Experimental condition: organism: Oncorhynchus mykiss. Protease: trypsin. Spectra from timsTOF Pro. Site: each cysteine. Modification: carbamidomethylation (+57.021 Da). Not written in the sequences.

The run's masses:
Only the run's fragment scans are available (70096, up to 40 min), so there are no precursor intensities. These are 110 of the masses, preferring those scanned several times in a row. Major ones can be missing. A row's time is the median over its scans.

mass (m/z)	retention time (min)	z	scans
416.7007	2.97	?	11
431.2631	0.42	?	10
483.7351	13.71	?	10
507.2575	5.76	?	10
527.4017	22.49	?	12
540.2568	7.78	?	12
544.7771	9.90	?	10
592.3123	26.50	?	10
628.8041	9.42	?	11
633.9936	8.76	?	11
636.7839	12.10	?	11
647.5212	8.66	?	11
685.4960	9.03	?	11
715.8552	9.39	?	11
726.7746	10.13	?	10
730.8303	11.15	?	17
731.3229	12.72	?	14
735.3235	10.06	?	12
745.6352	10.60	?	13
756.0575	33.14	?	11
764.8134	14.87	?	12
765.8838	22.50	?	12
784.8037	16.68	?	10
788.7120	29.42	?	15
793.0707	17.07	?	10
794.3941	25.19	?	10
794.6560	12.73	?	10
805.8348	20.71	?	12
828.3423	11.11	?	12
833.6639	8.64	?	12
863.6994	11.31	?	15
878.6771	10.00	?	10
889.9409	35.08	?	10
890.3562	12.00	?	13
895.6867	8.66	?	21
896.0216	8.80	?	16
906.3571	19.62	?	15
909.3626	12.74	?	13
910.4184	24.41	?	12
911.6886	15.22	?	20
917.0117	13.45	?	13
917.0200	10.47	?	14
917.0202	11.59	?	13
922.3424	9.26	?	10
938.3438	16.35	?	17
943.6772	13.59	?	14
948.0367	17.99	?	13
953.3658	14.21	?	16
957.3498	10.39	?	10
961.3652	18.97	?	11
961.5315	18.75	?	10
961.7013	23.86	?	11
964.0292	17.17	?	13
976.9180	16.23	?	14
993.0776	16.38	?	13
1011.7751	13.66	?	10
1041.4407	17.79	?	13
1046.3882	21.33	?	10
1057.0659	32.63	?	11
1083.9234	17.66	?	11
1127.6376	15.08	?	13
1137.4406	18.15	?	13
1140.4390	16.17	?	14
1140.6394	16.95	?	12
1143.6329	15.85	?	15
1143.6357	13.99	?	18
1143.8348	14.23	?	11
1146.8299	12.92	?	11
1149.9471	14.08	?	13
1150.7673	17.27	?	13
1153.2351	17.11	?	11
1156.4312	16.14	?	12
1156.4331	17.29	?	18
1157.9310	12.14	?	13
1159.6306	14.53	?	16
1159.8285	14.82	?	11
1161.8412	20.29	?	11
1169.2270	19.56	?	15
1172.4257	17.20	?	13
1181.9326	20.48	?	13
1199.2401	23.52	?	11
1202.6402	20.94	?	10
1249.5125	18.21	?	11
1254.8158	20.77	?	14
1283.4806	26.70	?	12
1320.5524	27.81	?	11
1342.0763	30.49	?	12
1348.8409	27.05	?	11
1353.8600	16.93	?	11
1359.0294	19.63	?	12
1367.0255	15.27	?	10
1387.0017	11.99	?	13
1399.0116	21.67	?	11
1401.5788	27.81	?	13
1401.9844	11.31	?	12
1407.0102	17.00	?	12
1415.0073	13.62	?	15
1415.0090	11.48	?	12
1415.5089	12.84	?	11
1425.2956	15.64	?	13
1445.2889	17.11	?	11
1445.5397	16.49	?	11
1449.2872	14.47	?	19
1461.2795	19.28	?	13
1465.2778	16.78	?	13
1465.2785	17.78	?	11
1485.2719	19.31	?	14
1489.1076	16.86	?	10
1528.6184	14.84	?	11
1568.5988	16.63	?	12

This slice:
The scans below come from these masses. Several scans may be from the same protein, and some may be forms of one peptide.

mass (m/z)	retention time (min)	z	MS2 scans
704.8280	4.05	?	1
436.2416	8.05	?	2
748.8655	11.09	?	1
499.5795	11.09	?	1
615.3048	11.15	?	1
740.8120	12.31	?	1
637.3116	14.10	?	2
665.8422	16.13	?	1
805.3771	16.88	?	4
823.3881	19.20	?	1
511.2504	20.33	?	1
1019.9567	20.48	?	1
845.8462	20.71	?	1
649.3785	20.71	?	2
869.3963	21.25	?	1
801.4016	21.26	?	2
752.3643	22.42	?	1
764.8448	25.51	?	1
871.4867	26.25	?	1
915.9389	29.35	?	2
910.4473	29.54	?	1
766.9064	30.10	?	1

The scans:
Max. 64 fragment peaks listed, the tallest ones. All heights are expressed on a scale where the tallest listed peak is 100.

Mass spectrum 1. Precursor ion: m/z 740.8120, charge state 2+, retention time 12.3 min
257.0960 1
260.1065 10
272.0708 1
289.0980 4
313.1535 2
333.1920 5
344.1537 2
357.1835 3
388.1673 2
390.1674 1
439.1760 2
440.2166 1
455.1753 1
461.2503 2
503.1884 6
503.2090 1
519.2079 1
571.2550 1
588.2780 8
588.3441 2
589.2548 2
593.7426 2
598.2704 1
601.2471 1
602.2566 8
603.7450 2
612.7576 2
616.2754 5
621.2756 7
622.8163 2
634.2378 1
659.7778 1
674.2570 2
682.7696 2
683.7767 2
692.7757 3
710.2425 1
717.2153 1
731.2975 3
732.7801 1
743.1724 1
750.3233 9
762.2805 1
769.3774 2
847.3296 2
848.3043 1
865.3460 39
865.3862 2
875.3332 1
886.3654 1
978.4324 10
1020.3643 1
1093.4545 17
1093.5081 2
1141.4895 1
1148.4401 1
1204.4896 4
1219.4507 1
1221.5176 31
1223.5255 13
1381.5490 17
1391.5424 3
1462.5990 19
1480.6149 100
Best candidate: VCQDIDECQSAR - confident
Source protein: Nidogen 1 (nid1a, A0A8C7NN62, Oncorhynchus mykiss)
Fragment annotation:
- y3, 333.1920
- y4, 461.2503
- y5, 621.2756
- y6, 750.3233
- y7, 865.3460
- y8, 978.4324
- y9, 1093.4545
- y10, 1221.5176
- y11, 1381.5490
- b2, 260.1065
- b3, 388.1673
- b4, 503.1884
- b5, 616.2754
- b6, 731.2975
- b8, 1020.3643
- b9, 1148.4401
- y7-18, 847.3296
- y7-17, 848.3043
- y10-17, 1204.4896
- y10-18^2+, 602.2566
- y11-17^2+, 682.7696
- b5-18, 598.2704
- a5, 588.2780
- parent, 1480.6149
- int(CQ), 289.0980

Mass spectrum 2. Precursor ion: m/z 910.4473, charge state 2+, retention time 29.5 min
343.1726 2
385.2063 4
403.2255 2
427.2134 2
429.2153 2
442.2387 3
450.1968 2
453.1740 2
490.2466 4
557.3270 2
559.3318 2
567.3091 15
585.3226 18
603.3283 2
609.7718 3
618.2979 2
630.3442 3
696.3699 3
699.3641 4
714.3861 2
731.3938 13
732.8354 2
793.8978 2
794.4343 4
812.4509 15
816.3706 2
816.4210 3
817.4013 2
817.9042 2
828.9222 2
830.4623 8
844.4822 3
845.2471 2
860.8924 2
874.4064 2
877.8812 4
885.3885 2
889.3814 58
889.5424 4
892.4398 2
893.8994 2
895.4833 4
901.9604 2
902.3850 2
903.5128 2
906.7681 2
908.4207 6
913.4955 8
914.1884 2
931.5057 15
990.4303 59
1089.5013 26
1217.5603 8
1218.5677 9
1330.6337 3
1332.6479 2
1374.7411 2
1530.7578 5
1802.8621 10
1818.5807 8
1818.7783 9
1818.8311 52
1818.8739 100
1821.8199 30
Best candidate: STTLSIQVTPEVDCNR - confident
Source protein: Alpha-2-macroglobulin-like (A0A8K9X590, Oncorhynchus mykiss)
Fragment annotation:
- y7, 889.3814
- y8, 990.4303
- y9, 1089.5013
- y10, 1217.5603
- y11, 1330.6337
- y13, 1530.7578
- b5, 490.2466
- b6, 603.3283
- b7, 731.3938
- b8, 830.4623
- b9, 931.5057
- b4-18, 385.2063
- b6-18, 585.3226
- b8-18, 812.4509
- b9-18, 913.4955
- a9, 903.5128
- y10 13C, 1218.5677

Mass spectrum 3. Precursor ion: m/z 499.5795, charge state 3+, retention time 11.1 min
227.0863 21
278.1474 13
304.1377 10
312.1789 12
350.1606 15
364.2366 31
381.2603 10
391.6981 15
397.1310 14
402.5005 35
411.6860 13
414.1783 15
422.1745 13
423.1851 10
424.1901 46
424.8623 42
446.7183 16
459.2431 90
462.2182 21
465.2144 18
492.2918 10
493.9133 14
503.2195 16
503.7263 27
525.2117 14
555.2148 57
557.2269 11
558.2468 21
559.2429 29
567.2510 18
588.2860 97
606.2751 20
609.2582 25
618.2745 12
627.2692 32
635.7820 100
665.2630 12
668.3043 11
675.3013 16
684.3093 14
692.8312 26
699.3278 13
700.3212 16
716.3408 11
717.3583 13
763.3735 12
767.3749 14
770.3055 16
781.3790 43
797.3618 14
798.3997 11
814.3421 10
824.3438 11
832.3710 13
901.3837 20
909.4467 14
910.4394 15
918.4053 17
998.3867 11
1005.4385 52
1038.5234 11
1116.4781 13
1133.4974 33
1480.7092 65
Best candidate: LLHQSSDQEFHR - confident
Source protein: Alpha-2-macroglobulin-like (A0A8K9X590, Oncorhynchus mykiss)
Fragment annotation:
- y2, 312.1789
- y3, 459.2431
- y4, 588.2860
- y5, 716.3408
- y7, 918.4053
- y8, 1005.4385
- y8^2+, 503.2195
- y9, 1133.4974
- y9^2+, 567.2510
- y10^2+, 635.7820
- y10^3+, 424.1901
- b3, 364.2366
- b4, 492.2918
- b7, 781.3790
- b8, 909.4467
- y5-17, 699.3278
- y5-17^2+, 350.1606
- y6-17, 814.3421
- y7-17, 901.3837
- y9-17, 1116.4781
- y9-18^2+, 558.2468
- y10-17^2+, 627.2692
- b7-18, 763.3735
- b8-17^2+, 446.7183
- parent-17^3+, 493.9133
- int(EFH), 414.1783

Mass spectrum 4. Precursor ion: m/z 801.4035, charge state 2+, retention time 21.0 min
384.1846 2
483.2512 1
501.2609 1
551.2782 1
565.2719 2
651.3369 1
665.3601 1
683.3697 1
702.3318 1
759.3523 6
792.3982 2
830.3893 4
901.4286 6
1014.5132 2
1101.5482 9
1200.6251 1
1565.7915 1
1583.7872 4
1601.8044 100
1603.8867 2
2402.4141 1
Best candidate: TQATVSLAAGHQFDR - confident
Source protein: von Willebrand factor A domain-containing protein 5A-like (A0A8C7U868, Oncorhynchus mykiss)
Fragment annotation:
- y4, 565.2719
- y5, 702.3318
- y6, 759.3523
- y7, 830.3893
- y8, 901.4286
- y9, 1014.5132
- y10, 1101.5482
- y10^2+, 551.2782
- y11, 1200.6251
- y12^2+, 651.3369
- b5, 501.2609
- b4-18, 384.1846
- b5-18, 483.2512
- b7-18, 683.3697
- parent-18^2+, 792.3982
- parent, 1601.8044

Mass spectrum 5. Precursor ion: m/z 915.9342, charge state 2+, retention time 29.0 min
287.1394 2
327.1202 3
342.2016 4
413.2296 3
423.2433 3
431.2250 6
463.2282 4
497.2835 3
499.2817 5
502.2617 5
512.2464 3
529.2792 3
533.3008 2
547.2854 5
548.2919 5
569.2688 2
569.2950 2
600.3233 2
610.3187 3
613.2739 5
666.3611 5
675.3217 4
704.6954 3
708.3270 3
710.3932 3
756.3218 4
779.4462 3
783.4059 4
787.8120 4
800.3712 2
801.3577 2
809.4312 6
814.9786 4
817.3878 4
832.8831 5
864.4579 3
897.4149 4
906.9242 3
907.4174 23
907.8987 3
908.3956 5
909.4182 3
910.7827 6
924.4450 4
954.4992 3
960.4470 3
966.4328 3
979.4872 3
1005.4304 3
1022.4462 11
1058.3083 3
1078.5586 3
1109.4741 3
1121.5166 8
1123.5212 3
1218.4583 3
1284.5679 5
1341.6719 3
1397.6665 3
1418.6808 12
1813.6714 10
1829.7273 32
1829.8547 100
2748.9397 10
Best candidate: AQSFIYVDPATM[Oxidation]EQSK - fairly confident
Source protein: Alpha-2-macroglobulin-like (A0A8K9X590, Oncorhynchus mykiss)
Fragment annotation:
- y8, 907.4174
- y9, 1022.4462
- y10, 1121.5166
- y11, 1284.5679
- y12, 1397.6665
- b3, 287.1394
- b5, 547.2854
- b7, 809.4312
- b8, 924.4450
- y9-17, 1005.4304
- b5-18, 529.2792
- parent-18^2+, 906.9242

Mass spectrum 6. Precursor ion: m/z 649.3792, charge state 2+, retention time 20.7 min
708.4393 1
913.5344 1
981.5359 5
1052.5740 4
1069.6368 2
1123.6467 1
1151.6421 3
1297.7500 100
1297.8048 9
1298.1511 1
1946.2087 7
Best candidate: LDRPIIASDAVK - fairly confident
Source protein: trypsin (cfd, A0A8C7VX58, Oncorhynchus mykiss)
Fragment annotation:
- y9, 913.5344
- y10, 1069.6368
- b6, 708.4393
- b9, 981.5359
- b10, 1052.5740
- b11, 1151.6421
- a11, 1123.6467
- parent, 1297.7500

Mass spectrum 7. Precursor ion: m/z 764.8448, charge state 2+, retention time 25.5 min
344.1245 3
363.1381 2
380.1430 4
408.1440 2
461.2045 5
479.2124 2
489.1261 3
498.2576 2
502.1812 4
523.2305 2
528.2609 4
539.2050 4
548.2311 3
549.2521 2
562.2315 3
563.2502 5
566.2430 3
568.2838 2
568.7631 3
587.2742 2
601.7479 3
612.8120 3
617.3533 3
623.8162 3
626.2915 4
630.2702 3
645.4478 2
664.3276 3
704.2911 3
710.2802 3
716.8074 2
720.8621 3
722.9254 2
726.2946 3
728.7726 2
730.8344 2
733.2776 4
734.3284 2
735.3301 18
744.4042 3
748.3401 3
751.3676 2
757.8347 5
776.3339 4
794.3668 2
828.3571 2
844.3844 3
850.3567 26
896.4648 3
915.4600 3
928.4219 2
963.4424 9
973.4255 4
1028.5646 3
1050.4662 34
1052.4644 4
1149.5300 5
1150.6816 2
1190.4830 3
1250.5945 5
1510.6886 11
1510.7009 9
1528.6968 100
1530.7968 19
Best candidate: DYTVSLDDGSAETR - fairly confident
Source protein: Nidogen 1 (nid1a, A0A8C7NN62, Oncorhynchus mykiss)
Fragment annotation:
- y7, 735.3301
- y8, 850.3567
- y9, 963.4424
- y10, 1050.4662
- y11, 1149.5300
- y12, 1250.5945
- b3, 380.1430
- b4, 479.2124
- b5, 566.2430
- b7, 794.3668
- b4-18, 461.2045
- b5-18, 548.2311
- b7-18, 776.3339

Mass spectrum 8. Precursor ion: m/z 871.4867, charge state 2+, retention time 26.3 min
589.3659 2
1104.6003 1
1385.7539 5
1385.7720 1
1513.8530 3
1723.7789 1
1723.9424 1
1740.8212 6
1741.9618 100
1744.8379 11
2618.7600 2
Best candidate: VEKPLACGQAVSITIR - fairly confident
Source protein: Alpha-2-macroglobulin-like (A0A8K9X590, Oncorhynchus mykiss)
Fragment annotation:
- y5, 589.3659
- y10, 1104.6003
- y13, 1385.7539
- y14, 1513.8530
- parent, 1741.9618

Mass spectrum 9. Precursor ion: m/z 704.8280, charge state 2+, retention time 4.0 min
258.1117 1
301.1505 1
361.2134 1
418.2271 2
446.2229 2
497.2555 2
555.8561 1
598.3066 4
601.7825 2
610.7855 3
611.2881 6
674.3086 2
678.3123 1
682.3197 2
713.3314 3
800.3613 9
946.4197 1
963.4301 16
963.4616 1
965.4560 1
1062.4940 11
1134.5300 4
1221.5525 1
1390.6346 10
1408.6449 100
Best candidate: TSSAVYSDTHGQR - confident
Source protein: Ig-like domain-containing protein (A0A8C7QB79, Oncorhynchus mykiss)
Fragment annotation:
- y4, 497.2555
- y5, 598.3066
- y6, 713.3314
- y7, 800.3613
- y8, 963.4301
- y9, 1062.4940
- y11^2+, 610.7855
- b5, 446.2229
- y11-18^2+, 601.7825
- b3-18, 258.1117
- b7-18, 678.3123
- a5, 418.2271
- parent, 1408.6449

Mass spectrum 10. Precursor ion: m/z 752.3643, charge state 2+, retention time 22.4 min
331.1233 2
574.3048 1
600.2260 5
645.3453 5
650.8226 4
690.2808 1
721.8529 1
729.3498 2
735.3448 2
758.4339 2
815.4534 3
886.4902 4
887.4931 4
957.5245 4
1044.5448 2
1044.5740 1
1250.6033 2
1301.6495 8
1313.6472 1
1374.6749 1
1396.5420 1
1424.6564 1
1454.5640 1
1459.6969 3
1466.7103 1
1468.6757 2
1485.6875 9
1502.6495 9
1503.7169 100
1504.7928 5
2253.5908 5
Best candidate: [Acetyl]-SSNESAAGIAHVYR - fairly confident
Source protein: Guanine deaminase (GSONMT00038194001, A0A060X8D6, Oncorhynchus mykiss)
Fragment annotation:
- y4, 574.3048
- y5, 645.3453
- y6, 758.4339
- y7, 815.4534
- y8, 886.4902
- y9, 957.5245
- y10, 1044.5448
- y13, 1374.6749
- b3, 331.1233
- b6-18, 600.2260
- parent, 1503.7169
- y8 13C, 887.4931

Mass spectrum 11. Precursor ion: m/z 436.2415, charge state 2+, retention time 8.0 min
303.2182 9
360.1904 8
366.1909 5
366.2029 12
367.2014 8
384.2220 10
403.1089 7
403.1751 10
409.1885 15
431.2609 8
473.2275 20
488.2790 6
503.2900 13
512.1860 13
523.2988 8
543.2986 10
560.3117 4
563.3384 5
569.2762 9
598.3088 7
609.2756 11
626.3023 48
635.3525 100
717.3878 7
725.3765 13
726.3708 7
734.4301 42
Best candidate: HVFGQGVK - confident
Source protein: Coronin (LOC110538621, A0A8C7NGX9, Oncorhynchus mykiss)
Fragment annotation:
- y4, 431.2609
- y5, 488.2790
- y6, 635.3525
- y7, 734.4301
- b5, 569.2762
- b6, 626.3023
- b7, 725.3765
- y7-17, 717.3878
- b3-18, 366.1909
- b6-17, 609.2756
- a6, 598.3088

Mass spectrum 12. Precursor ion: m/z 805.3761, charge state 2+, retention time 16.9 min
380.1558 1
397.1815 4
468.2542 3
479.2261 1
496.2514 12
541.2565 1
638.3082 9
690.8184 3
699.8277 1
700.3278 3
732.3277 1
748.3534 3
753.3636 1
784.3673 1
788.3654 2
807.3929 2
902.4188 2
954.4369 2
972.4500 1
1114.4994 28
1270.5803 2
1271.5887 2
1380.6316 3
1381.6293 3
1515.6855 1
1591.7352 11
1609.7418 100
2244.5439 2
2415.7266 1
Best candidate: NPQGVPDYTPPCHK - confident
Source protein: Alpha-2-macroglobulin-like (A0A8K9X590, Oncorhynchus mykiss)
Fragment annotation:
- y4, 541.2565
- y5, 638.3082
- y7, 902.4188
- y9, 1114.4994
- y11, 1270.5803
- y12^2+, 699.8277
- y13^2+, 748.3534
- b4, 397.1815
- b5, 496.2514
- b9, 972.4500
- b13^2+, 732.3277
- y12-18, 1380.6316
- y12-17, 1381.6293
- y12-18^2+, 690.8184
- b4-17, 380.1558
- b5-17, 479.2261
- b9-18, 954.4369
- a5, 468.2542
- parent, 1609.7418
- y11 13C, 1271.5887

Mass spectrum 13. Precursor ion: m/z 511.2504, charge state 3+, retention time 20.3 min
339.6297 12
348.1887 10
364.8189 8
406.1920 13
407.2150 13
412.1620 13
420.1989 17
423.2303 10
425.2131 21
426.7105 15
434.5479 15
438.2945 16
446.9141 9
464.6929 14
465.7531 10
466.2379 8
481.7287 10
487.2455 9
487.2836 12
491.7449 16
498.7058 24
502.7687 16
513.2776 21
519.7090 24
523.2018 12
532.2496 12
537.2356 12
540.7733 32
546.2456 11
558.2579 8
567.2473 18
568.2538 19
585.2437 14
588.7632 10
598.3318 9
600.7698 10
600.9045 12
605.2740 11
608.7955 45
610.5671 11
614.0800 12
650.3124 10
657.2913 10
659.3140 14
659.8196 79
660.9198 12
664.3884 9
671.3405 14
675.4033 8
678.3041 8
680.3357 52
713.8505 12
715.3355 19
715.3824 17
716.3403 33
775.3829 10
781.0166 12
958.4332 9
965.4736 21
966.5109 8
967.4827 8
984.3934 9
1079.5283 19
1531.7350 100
Best candidate: DVTHNIHYETFR - confident
Source protein: Septin 12 (LOC118938378, A0A8K9UMJ5, Oncorhynchus mykiss)
Fragment annotation:
- y3, 423.2303
- y5, 715.3355
- y6^2+, 426.7105
- y7, 965.4736
- y8, 1079.5283
- y9^2+, 608.7955
- y10^2+, 659.3140
- b5, 567.2473
- b6, 680.3357
- y10-18^2+, 650.3124
- b8-18^2+, 481.7287
- b9-18^2+, 546.2456
- int(THNI), 466.2379

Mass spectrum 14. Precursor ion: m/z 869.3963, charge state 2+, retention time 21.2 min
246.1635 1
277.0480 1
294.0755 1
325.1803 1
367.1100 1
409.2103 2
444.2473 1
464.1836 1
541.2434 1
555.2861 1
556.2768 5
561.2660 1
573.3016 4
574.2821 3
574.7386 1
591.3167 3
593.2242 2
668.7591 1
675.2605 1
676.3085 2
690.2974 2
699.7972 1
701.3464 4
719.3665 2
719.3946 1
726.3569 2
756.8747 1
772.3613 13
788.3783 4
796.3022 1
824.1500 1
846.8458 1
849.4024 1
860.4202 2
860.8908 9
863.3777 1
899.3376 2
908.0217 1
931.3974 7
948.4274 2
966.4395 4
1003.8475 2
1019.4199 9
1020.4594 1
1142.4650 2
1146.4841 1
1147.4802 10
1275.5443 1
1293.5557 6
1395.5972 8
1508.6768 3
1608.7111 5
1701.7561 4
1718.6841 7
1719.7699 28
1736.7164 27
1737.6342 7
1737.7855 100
Best candidate: QTITFQSCPNDEAAR - confident
Source protein: Nidogen 1 (nid1a, A0A8C7NN62, Oncorhynchus mykiss)
Fragment annotation:
- y5, 561.2660
- y7, 772.3613
- y9, 1019.4199
- y10, 1147.4802
- y12, 1395.5972
- y13, 1508.6768
- b4, 444.2473
- b5, 591.3167
- b6, 719.3665
- b8, 966.4395
- b5-18, 573.3016
- b5-17, 574.2821
- b8-18, 948.4274
- b11-17, 1275.5443
- parent-17^2+, 860.8908
- parent, 1737.7855

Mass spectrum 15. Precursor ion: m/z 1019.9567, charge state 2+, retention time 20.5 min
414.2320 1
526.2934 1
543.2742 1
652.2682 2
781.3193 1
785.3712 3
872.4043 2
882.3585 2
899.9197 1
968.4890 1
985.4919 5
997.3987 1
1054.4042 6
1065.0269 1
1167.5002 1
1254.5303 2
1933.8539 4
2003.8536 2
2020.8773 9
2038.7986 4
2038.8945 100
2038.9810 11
Best candidate: SALAAENQSIGDTETESCR - confident
Source protein: Neutrophil cytosolic factor 2 (A0A8C7Q1B0, Oncorhynchus mykiss)
Fragment annotation:
- y5, 652.2682
- y6, 781.3193
- y7, 882.3585
- y8, 997.3987
- y9, 1054.4042
- y10, 1167.5002
- y11, 1254.5303
- b5, 414.2320
- b6, 543.2742
- b8, 785.3712
- b9, 872.4043
- b10, 985.4919
- y18-18, 1933.8539
- parent, 2038.8945

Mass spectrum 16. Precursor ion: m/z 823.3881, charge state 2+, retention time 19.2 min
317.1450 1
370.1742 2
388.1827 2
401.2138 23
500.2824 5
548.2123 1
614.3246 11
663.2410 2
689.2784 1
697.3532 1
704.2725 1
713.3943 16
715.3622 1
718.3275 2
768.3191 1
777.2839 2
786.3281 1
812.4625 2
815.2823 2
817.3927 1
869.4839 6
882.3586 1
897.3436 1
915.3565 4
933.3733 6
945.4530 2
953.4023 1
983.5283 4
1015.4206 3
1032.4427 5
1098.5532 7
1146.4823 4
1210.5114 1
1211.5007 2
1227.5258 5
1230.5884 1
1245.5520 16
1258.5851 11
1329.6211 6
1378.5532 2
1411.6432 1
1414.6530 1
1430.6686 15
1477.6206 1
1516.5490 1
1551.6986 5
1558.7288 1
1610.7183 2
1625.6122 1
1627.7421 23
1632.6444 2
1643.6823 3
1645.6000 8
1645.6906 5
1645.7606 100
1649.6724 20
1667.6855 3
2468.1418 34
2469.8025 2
Best candidate: SQTACDNGVVNVPER - confident
Source protein: Alpha-2-macroglobulin-like (A0A8K9X590, Oncorhynchus mykiss)
Fragment annotation:
- y3, 401.2138
- y4, 500.2824
- y5, 614.3246
- y6, 713.3943
- y7, 812.4625
- y8, 869.4839
- y9, 983.5283
- y10, 1098.5532
- y11, 1258.5851
- y12, 1329.6211
- y13, 1430.6686
- y14, 1558.7288
- b3, 317.1450
- b4, 388.1827
- b5, 548.2123
- b6, 663.2410
- b7, 777.2839
- b9, 933.3733
- b10, 1032.4427
- b11, 1146.4823
- b12, 1245.5520
- b4-18, 370.1742
- b9-18, 915.3565
- b10-17, 1015.4206
- parent, 1645.7606

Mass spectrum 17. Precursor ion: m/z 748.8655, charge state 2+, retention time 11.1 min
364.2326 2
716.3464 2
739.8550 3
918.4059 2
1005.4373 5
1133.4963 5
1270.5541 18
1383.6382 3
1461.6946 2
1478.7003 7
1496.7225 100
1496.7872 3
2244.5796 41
The same neutral mass as scan 3, in a different charge state and at about the same time. The peaks in common include scan 3's b3, y5, y7, y8 and y9.
Best candidate: LLHQSSDQEFHR - confident
Source protein: Alpha-2-macroglobulin-like (A0A8K9X590, Oncorhynchus mykiss)
Fragment annotation:
- y5, 716.3464
- y7, 918.4059
- y8, 1005.4373
- y9, 1133.4963
- y10, 1270.5541
- y11, 1383.6382
- b3, 364.2326
- parent-18^2+, 739.8550
- parent, 1496.7225

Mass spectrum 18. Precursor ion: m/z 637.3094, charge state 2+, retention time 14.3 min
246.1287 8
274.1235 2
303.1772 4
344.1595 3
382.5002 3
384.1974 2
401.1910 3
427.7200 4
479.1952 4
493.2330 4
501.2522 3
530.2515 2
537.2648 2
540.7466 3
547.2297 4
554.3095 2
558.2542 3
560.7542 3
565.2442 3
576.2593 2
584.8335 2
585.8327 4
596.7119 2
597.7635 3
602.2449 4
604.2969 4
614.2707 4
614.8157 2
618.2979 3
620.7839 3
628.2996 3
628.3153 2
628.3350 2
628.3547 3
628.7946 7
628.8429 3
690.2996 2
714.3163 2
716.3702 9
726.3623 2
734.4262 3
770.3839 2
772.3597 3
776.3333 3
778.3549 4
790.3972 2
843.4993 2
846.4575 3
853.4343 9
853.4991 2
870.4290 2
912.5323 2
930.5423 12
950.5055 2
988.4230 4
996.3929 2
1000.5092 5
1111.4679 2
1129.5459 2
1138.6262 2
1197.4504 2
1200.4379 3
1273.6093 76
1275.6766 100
Best candidate: CLFHVNQNNK - fairly confident
Source protein: Alpha-2-macroglobulin-like (A0A8K9X590, Oncorhynchus mykiss)
Fragment annotation:
- y6, 716.3702
- y7, 853.4343
- y8, 1000.5092
- b2, 274.1235
- b4, 558.2542
- a2, 246.1287
- parent-18^2+, 628.2996
- parent-17^2+, 628.7946

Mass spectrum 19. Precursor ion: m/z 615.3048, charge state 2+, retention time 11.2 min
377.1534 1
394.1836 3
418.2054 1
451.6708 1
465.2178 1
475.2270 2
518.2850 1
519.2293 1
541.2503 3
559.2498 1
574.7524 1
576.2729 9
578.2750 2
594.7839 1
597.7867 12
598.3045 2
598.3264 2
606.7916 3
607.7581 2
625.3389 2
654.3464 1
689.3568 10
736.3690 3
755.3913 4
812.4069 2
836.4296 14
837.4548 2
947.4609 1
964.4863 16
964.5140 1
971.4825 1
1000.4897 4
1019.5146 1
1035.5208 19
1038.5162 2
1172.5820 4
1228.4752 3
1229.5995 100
Best candidate: GHAQFITGQDR - confident
Source protein: von Willebrand factor A domain-containing protein 5A-like (A0A8C7U868, Oncorhynchus mykiss)
Fragment annotation:
- y3, 418.2054
- y4, 475.2270
- y5, 576.2729
- y6, 689.3568
- y7, 836.4296
- y8, 964.4863
- y9, 1035.5208
- y10, 1172.5820
- b4, 394.1836
- b5, 541.2503
- b6, 654.3464
- b7, 755.3913
- b8, 812.4069
- y5-17, 559.2498
- y8-17, 947.4609
- y10-17^2+, 578.2750
- b4-17, 377.1534
- parent-17^2+, 606.7916
- parent, 1229.5995

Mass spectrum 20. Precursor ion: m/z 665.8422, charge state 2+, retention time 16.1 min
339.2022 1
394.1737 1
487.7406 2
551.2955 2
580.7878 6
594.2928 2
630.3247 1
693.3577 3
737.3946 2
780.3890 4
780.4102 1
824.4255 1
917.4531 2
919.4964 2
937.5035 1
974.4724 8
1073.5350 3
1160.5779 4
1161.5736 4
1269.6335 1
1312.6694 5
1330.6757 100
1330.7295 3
Best candidate: AVSVGHSVSLSCK - confident
Source protein: Ig-like domain-containing protein (A0A8C7QB79, Oncorhynchus mykiss)
Fragment annotation:
- y3, 394.1737
- y5, 594.2928
- y6, 693.3577
- y7, 780.3890
- y8, 917.4531
- y9, 974.4724
- y9^2+, 487.7406
- y10, 1073.5350
- y11, 1160.5779
- y11^2+, 580.7878
- y12^2+, 630.3247
- b6, 551.2955
- b8, 737.3946
- b9, 824.4255
- b10, 937.5035
- b4-18, 339.2022
- b10-18, 919.4964
- parent, 1330.6757
- y11 13C, 1161.5736

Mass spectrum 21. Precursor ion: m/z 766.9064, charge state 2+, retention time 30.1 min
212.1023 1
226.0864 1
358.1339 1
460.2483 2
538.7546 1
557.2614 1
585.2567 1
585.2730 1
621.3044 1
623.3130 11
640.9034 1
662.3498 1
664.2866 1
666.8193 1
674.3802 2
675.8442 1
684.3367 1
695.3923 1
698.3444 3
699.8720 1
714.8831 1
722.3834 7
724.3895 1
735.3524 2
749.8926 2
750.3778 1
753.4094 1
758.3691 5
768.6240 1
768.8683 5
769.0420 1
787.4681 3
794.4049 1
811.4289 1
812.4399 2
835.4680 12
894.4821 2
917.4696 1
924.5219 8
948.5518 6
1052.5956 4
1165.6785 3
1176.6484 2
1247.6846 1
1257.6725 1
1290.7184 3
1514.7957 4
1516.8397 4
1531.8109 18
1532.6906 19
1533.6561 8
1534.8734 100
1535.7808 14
Best candidate: NQNDLLLVYGQQK - confident
Source protein: Fibronectin type-III domain-containing protein (LOC110536424, A0A8K9UKT7, Oncorhynchus mykiss)
Fragment annotation:
- y4, 460.2483
- y5, 623.3130
- y6, 722.3834
- y7, 835.4680
- y8, 948.5518
- y10, 1176.6484
- y11, 1290.7184
- b5, 585.2567
- b6, 698.3444
- b7, 811.4289
- b2-17, 226.0864
- b7-17, 794.4049

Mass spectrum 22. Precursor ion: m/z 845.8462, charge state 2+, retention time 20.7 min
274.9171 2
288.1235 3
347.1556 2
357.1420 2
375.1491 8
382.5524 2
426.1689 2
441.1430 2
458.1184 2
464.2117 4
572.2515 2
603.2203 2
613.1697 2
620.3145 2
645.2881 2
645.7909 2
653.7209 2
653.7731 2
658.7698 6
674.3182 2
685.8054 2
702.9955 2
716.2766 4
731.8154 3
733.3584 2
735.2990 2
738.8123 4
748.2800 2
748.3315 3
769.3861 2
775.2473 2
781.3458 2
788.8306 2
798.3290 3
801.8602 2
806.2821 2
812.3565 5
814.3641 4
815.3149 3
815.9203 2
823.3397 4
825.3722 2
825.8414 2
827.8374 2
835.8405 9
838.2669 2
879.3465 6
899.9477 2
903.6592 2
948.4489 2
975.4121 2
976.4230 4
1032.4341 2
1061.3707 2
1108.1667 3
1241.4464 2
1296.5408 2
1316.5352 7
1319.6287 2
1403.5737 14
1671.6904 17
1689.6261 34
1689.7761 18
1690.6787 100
Best candidate: TDASPDEYGSGFSSDR - fairly confident
Source protein: Ig-like domain-containing protein (LOC110487111, A0A8K9XLN1, Oncorhynchus mykiss)
Fragment annotation:
- y4, 464.2117
- y8, 812.3565
- y9, 975.4121
- y12, 1316.5352
- y12^2+, 658.7698
- y13, 1403.5737
- b3, 288.1235
- b4, 375.1491
- b7, 716.2766
- b8, 879.3465
- b4-18, 357.1420
- a4, 347.1556
- parent, 1690.6787

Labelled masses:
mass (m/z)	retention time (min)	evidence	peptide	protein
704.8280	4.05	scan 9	TSSAVYSDTHGQR	Ig-like domain-containing protein (A0A8C7QB79)
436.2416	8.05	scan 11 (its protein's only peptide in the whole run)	HVFGQGVK	Coronin (A0A8C7NGX9) (rests on one peptide)
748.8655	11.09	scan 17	LLHQSSDQEFHR	Alpha-2-macroglobulin-like (A0A8K9X590)
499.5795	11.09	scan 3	LLHQSSDQEFHR	Alpha-2-macroglobulin-like (A0A8K9X590)
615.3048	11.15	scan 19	GHAQFITGQDR	von Willebrand factor A domain-containing protein 5A-like (A0A8C7U868)
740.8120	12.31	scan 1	VCQDIDECQSAR	nid1a
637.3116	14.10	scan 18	CLFHVNQNNK	Alpha-2-macroglobulin-like (A0A8K9X590)
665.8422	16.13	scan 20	AVSVGHSVSLSCK	Ig-like domain-containing protein (A0A8C7QB79)
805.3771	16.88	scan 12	NPQGVPDYTPPCHK	Alpha-2-macroglobulin-like (A0A8K9X590)
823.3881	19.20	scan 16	SQTACDNGVVNVPER	Alpha-2-macroglobulin-like (A0A8K9X590)
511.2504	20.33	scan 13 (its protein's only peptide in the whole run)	DVTHNIHYETFR	Septin 12 (A0A8K9UMJ5) (rests on one peptide)
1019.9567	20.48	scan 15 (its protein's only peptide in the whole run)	SALAAENQSIGDTETESCR	Neutrophil cytosolic factor 2 (A0A8C7Q1B0) (rests on one peptide)
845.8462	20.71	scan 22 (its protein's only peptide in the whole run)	TDASPDEYGSGFSSDR	Ig-like domain-containing protein (A0A8K9XLN1) (rests on one peptide)
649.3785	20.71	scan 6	LDRPIIASDAVK	cfd
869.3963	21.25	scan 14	QTITFQSCPNDEAAR	nid1a
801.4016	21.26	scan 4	TQATVSLAAGHQFDR	von Willebrand factor A domain-containing protein 5A-like (A0A8C7U868)
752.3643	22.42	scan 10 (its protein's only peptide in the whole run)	[Acetyl]-SSNESAAGIAHVYR	Guanine deaminase (A0A060X8D6) (rests on one peptide)
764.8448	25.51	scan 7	DYTVSLDDGSAETR	nid1a
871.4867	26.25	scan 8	VEKPLACGQAVSITIR	Alpha-2-macroglobulin-like (A0A8K9X590)
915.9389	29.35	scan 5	AQSFIYVDPATM[Oxidation]EQSK	Alpha-2-macroglobulin-like (A0A8K9X590)
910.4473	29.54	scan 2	STTLSIQVTPEVDCNR	Alpha-2-macroglobulin-like (A0A8K9X590)
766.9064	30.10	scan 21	NQNDLLLVYGQQK	Fibronectin type-III domain-containing protein (A0A8K9UKT7)

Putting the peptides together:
- Scans 1, 7 and 14: 3 peptides of Nidogen 1 (nid1a, A0A8C7NN62, Oncorhynchus mykiss). These scans cover residues 562-575, 581-595 and 767-778 of its 1217 residues.
- Scans 2, 3, 5, 8, 12, 16, 17 and 18: 7 peptides of Alpha-2-macroglobulin-like (A0A8K9X590, Oncorhynchus mykiss). These scans cover residues 73-84, 274-287, 470-485, 881-895, 1050-1065, 1268-1277 and 1318-1333 of its 1447 residues.
- Scans 4 and 19: 2 peptides of von Willebrand factor A domain-containing protein 5A-like (A0A8C7U868, Oncorhynchus mykiss). These scans cover residues 212-226 and 441-451 of its 797 residues.
- Scans 9 and 20: 2 peptides of Ig-like domain-containing protein (A0A8C7QB79, Oncorhynchus mykiss). These scans cover residues 9-34 of its 102 residues.